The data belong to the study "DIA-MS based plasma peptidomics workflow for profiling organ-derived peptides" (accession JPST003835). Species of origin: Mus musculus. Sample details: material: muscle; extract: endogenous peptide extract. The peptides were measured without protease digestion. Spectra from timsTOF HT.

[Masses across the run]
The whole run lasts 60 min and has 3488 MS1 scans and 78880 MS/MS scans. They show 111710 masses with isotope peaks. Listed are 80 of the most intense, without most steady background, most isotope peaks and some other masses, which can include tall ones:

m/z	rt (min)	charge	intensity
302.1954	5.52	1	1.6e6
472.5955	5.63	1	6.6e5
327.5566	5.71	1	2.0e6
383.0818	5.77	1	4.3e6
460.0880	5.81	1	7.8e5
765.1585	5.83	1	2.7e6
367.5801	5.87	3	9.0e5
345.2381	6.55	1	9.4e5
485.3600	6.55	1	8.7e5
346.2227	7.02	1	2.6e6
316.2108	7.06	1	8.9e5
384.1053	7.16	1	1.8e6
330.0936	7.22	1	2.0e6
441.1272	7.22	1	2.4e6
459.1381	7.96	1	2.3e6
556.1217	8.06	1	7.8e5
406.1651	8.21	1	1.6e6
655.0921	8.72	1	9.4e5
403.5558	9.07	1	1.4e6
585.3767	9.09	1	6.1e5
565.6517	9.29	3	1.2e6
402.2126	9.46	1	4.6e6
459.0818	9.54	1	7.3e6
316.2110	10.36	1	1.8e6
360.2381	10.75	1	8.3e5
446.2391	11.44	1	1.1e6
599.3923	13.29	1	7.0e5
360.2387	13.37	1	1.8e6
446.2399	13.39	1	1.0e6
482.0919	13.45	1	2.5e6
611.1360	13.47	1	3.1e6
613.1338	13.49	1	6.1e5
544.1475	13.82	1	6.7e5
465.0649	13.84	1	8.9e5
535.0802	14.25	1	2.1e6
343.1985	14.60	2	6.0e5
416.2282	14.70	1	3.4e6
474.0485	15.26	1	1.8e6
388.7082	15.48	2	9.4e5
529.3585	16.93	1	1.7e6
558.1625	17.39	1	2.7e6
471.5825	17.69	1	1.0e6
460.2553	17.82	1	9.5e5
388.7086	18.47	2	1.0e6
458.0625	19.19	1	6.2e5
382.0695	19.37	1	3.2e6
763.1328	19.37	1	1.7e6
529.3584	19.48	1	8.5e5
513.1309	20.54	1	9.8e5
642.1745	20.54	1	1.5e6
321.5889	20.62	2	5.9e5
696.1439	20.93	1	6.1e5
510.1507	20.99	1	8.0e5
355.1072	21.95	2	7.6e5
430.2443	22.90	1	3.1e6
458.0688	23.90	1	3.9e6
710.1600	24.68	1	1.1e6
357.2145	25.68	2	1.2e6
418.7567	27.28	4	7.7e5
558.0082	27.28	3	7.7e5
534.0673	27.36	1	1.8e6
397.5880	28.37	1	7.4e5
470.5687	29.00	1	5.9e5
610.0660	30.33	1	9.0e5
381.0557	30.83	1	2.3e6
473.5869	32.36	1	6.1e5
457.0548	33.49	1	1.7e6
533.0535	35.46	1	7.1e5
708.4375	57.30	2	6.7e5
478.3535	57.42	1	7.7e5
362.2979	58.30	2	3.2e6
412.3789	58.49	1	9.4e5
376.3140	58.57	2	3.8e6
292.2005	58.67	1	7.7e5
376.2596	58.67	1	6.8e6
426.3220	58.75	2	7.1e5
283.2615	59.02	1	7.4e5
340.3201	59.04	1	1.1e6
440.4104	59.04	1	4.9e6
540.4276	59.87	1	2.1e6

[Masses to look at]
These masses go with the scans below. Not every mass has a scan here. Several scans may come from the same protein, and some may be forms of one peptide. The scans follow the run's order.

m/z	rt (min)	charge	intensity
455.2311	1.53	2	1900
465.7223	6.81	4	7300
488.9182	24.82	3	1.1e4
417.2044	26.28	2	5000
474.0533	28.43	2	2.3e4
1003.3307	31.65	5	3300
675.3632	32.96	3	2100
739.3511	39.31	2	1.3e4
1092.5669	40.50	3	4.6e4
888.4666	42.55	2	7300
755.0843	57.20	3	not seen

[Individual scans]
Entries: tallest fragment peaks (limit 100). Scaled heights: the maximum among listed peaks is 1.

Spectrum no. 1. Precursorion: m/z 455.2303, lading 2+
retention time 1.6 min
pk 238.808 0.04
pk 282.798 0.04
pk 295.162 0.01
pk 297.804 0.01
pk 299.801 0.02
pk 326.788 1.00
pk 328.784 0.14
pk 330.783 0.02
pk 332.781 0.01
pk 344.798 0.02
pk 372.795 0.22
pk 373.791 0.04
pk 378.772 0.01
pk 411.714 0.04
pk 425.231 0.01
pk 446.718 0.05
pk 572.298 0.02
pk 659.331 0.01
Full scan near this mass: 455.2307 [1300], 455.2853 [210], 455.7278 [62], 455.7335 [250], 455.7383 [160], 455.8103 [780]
Interpretation: unidentified

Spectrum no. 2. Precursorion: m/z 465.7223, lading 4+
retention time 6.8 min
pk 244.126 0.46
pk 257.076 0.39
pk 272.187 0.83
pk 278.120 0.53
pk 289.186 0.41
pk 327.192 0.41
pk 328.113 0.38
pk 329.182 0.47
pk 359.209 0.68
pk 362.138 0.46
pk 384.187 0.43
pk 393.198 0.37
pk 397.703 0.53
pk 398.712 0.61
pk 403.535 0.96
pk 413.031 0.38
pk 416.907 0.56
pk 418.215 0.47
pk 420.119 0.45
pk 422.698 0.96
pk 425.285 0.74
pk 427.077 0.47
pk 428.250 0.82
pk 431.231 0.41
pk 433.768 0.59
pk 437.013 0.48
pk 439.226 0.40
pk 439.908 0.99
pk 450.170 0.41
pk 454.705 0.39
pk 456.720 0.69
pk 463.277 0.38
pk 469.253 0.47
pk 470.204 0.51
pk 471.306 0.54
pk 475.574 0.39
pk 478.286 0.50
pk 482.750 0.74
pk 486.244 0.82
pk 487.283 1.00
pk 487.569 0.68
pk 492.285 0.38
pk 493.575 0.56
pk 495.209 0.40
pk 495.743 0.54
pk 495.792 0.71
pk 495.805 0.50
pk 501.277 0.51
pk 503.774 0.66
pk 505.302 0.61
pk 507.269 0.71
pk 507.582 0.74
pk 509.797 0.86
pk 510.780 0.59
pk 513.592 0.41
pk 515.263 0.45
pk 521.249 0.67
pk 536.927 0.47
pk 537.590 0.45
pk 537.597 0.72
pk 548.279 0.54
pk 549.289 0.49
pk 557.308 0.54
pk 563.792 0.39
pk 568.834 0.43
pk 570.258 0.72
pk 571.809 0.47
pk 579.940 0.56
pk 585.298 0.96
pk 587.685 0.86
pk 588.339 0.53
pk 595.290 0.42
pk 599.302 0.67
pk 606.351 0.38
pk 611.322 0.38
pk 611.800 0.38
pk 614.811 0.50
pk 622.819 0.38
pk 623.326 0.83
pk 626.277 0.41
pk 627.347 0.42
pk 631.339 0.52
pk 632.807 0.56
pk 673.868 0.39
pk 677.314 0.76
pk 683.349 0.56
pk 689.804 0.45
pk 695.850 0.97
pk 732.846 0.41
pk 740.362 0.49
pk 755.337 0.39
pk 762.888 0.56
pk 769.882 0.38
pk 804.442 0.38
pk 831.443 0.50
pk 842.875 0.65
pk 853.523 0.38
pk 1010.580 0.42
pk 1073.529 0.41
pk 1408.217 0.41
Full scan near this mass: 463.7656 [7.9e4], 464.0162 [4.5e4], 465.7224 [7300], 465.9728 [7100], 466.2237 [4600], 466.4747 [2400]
Interpretation: unidentified

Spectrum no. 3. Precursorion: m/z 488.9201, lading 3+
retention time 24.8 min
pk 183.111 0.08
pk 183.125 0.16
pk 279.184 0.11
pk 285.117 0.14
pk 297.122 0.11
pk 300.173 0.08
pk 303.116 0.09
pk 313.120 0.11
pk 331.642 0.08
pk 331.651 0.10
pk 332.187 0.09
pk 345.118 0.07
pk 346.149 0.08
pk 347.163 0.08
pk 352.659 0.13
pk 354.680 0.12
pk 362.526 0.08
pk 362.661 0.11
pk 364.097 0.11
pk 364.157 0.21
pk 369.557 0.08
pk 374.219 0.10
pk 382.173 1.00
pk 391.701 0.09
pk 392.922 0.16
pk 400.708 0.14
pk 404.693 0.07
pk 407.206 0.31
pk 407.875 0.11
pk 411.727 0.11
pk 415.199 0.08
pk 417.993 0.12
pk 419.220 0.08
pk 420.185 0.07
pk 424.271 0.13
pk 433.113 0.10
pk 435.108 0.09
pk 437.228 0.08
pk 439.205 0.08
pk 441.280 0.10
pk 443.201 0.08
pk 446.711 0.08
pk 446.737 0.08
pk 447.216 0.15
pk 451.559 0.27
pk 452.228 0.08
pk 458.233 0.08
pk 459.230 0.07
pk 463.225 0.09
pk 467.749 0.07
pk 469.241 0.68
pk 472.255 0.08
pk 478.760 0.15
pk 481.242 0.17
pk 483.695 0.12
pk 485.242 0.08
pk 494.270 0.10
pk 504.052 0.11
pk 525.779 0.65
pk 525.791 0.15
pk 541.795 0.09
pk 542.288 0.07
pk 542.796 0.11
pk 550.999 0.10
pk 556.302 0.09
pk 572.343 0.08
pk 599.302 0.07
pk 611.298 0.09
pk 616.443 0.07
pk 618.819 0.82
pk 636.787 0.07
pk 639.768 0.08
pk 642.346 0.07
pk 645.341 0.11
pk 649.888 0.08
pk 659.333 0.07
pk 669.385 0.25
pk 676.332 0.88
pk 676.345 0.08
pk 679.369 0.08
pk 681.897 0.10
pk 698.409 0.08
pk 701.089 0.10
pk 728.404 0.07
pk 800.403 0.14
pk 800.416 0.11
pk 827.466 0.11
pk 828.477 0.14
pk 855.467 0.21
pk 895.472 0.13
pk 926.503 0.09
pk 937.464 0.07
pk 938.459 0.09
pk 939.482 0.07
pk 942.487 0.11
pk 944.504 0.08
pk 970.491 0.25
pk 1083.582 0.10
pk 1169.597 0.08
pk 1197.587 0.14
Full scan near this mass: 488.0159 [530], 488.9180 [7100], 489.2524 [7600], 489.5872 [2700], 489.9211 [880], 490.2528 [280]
Interpretation: LDWIHRYVPEH
Chance of being right: 99%
Protein: Tryptase beta-2 (Tpsb2, P21845)
Peak identities: y3 (382.173), y10²⁺ (676.332), y9²⁺ (618.819), y7²⁺ (469.241), y8²⁺ (525.779), y3-H2O (364.157), y4 (481.242), y6²⁺ (400.708), y2 (285.117), y6 (800.403), b8 (1083.582), y6-H2O²⁺ (391.701), int(HRYV) (556.302), b3 (415.199), int(WIH) (437.228), b8²⁺ (542.288), y7 (937.464)

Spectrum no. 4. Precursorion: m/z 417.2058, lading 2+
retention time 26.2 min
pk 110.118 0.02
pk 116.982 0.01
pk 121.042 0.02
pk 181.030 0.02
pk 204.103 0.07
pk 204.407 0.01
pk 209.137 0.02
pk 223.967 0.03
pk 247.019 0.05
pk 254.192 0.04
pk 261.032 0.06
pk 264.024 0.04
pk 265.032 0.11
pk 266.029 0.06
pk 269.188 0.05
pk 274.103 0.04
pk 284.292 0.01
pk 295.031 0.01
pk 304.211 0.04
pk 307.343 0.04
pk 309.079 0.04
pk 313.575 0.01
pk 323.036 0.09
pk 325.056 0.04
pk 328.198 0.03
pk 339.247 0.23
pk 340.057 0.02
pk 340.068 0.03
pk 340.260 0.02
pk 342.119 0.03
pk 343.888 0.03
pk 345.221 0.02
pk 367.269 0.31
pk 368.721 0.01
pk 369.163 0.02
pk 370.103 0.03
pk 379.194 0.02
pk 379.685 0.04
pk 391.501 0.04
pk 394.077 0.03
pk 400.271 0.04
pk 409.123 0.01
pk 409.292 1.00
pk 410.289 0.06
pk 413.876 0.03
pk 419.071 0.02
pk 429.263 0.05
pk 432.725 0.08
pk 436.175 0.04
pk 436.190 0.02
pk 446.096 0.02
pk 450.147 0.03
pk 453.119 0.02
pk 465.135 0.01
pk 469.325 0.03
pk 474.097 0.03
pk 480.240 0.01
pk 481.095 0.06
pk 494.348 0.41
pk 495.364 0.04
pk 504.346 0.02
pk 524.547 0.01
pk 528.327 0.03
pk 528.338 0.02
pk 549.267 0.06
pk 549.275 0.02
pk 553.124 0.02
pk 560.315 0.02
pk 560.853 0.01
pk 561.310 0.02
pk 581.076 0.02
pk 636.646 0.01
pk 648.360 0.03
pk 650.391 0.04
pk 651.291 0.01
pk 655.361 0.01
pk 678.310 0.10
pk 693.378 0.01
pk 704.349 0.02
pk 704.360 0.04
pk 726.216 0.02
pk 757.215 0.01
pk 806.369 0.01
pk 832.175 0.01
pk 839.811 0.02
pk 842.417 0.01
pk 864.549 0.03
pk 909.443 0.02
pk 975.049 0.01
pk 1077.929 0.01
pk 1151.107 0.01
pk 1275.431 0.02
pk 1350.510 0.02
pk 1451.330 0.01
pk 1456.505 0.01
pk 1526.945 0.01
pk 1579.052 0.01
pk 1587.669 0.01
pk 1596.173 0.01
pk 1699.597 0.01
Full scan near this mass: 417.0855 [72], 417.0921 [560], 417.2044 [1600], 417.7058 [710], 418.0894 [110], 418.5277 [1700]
Interpretation: unidentified

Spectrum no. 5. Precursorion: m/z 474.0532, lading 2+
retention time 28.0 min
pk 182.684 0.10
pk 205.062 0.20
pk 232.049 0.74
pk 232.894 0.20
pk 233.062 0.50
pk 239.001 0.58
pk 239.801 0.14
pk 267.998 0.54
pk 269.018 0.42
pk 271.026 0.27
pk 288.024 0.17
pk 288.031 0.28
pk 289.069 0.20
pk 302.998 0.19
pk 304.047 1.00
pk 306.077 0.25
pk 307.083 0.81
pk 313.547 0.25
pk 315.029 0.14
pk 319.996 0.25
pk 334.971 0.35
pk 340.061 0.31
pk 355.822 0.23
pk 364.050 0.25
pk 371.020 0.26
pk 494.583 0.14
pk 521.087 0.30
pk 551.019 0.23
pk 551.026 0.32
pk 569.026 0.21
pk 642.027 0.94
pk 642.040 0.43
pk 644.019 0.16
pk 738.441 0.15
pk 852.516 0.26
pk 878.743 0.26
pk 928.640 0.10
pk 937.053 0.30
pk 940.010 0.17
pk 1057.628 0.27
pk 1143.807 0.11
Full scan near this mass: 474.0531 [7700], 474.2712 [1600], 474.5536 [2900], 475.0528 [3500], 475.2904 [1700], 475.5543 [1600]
Interpretation: no confident match

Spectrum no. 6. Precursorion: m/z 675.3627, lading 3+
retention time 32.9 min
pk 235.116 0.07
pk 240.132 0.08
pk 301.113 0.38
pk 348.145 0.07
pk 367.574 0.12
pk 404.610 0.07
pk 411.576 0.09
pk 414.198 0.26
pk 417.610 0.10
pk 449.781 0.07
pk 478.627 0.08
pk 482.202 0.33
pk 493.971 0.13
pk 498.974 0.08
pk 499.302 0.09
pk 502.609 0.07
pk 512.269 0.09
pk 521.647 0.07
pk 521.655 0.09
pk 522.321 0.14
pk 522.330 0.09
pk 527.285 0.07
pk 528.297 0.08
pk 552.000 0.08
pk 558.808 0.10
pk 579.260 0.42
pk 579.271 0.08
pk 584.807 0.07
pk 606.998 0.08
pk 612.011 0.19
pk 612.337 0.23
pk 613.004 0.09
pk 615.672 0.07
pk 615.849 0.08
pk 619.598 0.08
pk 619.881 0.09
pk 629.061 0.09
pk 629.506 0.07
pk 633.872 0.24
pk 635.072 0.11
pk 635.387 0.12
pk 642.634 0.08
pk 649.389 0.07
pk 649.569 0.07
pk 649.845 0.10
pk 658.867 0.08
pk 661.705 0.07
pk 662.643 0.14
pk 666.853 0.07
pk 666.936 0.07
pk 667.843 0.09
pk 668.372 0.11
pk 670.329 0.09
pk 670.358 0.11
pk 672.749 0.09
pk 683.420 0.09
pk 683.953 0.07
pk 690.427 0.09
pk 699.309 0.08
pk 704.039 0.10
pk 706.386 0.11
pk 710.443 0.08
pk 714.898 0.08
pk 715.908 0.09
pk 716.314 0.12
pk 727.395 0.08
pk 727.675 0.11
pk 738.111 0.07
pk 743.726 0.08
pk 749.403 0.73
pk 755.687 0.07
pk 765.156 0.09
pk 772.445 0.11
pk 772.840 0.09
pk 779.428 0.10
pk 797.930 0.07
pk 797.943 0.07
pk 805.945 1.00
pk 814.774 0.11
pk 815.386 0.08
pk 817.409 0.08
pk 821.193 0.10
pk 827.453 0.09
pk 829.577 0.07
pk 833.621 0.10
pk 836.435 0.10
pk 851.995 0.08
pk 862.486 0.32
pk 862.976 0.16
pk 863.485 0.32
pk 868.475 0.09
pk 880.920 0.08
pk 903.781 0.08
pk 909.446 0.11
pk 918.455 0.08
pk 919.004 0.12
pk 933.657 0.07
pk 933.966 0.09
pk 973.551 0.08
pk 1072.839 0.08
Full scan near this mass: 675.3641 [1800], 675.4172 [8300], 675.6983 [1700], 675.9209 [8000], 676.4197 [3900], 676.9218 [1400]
Interpretation: GDQLLSLNRIVVHPHYY
Chance of being right: 99%
Protein: Tryptase beta-2 (Tpsb2, P21845)
Peak identities: y13²⁺ (805.945), y12²⁺ (749.403), y4 (579.260), b3 (301.113), y3 (482.202), y14²⁺ (862.486), b4 (414.198), y5 (716.314), b13-NH3²⁺ (714.898), b7 (727.395), y6 (815.386), b5 (527.285)

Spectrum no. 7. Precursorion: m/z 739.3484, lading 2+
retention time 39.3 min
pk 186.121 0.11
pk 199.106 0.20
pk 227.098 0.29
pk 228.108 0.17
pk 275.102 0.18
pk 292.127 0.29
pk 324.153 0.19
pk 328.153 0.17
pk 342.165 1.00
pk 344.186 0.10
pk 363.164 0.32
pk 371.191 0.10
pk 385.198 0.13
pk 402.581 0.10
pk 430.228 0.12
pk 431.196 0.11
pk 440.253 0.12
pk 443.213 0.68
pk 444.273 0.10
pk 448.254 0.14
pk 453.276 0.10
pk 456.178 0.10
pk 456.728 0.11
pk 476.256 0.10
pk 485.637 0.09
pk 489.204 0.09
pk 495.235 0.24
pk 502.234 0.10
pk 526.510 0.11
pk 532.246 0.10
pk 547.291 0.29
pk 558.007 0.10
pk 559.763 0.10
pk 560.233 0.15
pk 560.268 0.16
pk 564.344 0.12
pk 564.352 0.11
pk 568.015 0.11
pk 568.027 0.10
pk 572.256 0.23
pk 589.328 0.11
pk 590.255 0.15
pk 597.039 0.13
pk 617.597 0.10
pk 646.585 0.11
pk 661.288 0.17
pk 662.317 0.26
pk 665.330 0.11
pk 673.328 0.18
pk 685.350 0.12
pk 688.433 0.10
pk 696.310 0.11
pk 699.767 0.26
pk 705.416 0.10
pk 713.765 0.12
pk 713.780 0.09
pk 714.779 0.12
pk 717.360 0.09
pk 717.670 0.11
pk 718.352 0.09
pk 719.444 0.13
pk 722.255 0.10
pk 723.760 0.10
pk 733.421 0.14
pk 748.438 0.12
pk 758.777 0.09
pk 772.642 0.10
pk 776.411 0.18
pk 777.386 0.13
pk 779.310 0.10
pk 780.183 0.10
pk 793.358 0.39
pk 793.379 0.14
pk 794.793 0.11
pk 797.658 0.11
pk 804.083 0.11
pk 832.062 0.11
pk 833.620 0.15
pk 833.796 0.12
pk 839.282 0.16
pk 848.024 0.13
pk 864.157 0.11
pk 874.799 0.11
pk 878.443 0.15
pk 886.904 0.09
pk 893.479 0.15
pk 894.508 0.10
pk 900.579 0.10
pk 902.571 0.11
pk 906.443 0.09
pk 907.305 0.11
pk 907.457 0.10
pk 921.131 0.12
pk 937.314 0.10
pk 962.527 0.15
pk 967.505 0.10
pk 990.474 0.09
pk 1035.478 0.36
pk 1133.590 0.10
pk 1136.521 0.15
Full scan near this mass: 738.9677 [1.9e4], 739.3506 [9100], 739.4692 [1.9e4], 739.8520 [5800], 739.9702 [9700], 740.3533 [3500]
Interpretation: YQALADMLETPEP
Chance of being right: 99%
Protein: Histidine-rich calcium-binding protein (Hrc, Q9WVE4)
Peak identities: y3 (342.165), y4 (443.213), b7 (793.358), b9 (1035.478), b3 (363.164), b5 (547.291), b2 (292.127), y2-H2O (227.098), b6 (662.317), y5 (572.256), y3-H2O (324.153), b2-NH3 (275.102), int(ETP) (328.153), a8 (878.443), b10 (1136.521), a4 (448.254), y6 (685.350), int(LADM) (431.196), int(ALAD) (371.191), b4 (476.256), int(DMLE) (489.204), b8 (906.443)

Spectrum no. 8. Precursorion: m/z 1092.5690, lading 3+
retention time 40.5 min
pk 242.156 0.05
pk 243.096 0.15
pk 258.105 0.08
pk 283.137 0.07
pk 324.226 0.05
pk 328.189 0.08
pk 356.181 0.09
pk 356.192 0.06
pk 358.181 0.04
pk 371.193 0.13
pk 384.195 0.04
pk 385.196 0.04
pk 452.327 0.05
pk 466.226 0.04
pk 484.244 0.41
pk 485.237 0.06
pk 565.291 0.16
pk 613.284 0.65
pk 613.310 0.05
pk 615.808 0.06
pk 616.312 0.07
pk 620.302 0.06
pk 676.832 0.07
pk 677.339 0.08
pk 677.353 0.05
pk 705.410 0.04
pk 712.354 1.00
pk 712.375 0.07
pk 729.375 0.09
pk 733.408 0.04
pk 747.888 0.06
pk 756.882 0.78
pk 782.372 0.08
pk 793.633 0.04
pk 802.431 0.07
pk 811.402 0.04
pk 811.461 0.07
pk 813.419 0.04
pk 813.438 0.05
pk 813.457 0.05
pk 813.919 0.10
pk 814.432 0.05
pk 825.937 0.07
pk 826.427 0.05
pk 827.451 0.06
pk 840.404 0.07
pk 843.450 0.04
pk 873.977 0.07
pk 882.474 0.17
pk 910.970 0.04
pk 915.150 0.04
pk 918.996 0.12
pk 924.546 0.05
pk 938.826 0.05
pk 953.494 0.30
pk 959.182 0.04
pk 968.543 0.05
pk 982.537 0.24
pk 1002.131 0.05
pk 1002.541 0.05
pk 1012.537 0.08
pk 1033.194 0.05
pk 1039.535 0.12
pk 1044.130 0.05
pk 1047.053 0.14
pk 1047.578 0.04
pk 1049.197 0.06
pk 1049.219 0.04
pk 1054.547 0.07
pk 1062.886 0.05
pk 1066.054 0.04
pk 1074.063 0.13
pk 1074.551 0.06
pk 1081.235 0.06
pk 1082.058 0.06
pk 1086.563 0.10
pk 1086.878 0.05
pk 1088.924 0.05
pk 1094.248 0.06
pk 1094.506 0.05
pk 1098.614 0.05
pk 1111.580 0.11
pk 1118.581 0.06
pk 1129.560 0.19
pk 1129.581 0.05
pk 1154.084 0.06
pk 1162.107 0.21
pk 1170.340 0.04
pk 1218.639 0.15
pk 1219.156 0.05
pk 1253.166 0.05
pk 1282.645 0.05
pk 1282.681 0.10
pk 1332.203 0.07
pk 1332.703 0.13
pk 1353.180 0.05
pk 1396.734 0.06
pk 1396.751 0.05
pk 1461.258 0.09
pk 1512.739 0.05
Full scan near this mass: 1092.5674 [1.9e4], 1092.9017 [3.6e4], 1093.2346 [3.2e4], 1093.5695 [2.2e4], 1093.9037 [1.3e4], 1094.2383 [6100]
Interpretation: unknown

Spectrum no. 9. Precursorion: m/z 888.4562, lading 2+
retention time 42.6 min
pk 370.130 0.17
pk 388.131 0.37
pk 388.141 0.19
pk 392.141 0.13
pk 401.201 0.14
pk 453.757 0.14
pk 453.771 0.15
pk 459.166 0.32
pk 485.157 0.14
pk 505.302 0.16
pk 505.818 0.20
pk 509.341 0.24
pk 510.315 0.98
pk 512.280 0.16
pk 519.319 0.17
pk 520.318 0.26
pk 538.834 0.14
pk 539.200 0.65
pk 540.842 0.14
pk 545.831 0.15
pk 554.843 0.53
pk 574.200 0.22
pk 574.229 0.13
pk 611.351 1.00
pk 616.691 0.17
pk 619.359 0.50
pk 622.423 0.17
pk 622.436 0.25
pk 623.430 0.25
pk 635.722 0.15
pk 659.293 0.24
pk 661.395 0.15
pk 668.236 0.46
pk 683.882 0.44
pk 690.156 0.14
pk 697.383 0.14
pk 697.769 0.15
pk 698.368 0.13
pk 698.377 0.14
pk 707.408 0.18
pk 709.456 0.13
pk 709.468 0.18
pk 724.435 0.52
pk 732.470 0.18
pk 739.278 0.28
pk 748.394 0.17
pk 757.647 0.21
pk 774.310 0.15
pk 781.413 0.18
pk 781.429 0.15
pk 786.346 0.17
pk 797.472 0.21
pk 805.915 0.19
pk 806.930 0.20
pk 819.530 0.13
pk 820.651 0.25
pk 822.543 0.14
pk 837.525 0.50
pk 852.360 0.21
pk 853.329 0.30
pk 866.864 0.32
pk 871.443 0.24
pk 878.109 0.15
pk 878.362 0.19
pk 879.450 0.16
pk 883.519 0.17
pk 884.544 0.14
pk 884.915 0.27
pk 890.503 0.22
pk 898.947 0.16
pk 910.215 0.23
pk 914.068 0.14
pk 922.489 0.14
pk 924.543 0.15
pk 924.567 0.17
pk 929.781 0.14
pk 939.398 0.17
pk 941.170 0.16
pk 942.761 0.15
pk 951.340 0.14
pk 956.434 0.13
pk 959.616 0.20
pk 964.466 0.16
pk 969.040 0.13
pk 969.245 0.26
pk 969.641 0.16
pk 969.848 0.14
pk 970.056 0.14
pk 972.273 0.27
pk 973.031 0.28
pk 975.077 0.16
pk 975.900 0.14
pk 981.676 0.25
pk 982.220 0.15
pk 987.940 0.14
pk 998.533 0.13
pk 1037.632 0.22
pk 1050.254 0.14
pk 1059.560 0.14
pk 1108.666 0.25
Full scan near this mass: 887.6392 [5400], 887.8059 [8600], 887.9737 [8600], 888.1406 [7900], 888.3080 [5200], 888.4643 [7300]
Interpretation: NTPKAVLLSLAEEEDF
Chance of being right: 99%
Protein: Phosphorylase b kinase gamma catalytic chain, skeletal muscle/heart isoform (Phkg1, P07934)
Peak identities: b6 (611.351), b10-H2O²⁺ (510.315), y4 (539.200), b11²⁺ (554.843), b7 (724.435), b8 (837.525), b12²⁺ (619.359), y5 (668.236), b13²⁺ (683.882), int(EEE) (388.131), y6 (739.278), b11 (1108.666), int(PKAVL) (509.341), b10 (1037.632), y7 (852.360), b15²⁺ (805.915), b7-NH3 (707.408), b14²⁺ (748.394), int(PKAVLL) (622.423), y8 (939.398), b10²⁺ (519.319), b5 (512.280), prec-H2O²⁺ (879.450), b9-H2O²⁺ (453.771), b11-H2O²⁺ (545.831), b9 (924.543), int(SLAE) (401.201), y3-H2O (392.141)

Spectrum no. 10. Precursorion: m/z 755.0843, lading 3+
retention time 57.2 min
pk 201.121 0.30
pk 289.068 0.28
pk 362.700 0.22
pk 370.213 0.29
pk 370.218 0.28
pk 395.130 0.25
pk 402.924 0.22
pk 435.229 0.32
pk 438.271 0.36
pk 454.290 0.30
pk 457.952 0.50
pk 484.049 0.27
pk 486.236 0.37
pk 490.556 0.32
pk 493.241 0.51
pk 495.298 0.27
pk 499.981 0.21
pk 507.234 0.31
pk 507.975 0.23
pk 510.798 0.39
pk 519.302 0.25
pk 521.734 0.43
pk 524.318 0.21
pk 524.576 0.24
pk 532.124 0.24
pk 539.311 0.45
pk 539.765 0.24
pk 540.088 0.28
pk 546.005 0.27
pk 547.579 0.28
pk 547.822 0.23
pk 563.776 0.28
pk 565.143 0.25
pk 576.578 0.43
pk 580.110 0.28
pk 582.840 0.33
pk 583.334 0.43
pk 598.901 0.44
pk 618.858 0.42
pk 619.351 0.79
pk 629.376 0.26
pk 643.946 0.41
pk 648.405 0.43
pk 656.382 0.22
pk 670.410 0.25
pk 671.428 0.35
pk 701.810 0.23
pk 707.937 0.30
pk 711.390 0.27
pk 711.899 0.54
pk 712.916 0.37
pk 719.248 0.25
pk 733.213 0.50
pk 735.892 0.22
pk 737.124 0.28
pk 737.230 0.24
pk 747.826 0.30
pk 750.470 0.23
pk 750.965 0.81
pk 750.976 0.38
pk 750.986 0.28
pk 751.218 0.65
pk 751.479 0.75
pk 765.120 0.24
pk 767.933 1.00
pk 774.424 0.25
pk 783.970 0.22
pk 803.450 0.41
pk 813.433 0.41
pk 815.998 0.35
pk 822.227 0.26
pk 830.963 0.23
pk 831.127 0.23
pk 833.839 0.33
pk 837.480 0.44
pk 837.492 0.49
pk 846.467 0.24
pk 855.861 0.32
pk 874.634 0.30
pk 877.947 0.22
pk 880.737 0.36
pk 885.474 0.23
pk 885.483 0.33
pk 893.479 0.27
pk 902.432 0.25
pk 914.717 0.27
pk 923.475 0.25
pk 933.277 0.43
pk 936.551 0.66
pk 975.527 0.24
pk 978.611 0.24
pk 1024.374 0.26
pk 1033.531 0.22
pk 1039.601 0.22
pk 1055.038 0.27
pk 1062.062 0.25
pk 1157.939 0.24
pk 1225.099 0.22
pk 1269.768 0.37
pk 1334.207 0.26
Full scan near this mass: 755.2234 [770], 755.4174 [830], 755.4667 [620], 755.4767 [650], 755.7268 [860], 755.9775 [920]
Interpretation: (+42.01)-SEPIRVLVTGAAGQIAYSLLY
Chance of being right: 99%
Protein: Malate dehydrogenase, cytoplasmic (Mdh1, P14152)
Peak identities: b15²⁺ (767.933), b8 (936.551), b7 (837.480), b11²⁺ (583.334), b12²⁺ (618.858), b16²⁺ (803.450), b14²⁺ (711.390), b9²⁺ (519.302), b6²⁺ (362.700)

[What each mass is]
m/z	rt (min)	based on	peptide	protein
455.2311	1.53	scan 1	unknown	-
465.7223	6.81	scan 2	unknown	-
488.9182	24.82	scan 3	LDWIHRYVPEH	Tpsb2
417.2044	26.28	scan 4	unknown	-
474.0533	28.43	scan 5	unknown	-
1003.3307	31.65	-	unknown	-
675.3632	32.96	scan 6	GDQLLSLNRIVVHPHYY	Tpsb2
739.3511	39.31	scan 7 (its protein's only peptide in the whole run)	YQALADMLETPEP	Hrc (rests on one peptide)
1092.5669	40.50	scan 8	unknown	-
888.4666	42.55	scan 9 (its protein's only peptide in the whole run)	NTPKAVLLSLAEEEDF	Phkg1 (rests on one peptide)
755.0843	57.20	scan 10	(+42.01)-SEPIRVLVTGAAGQIAYSLLY	Mdh1

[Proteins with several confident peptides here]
- Scans 3 and 6: 2 peptides of Tryptase beta-2 (Tpsb2, P21845). These scans cover residues 99-115 and 265-275 of its 276 residues.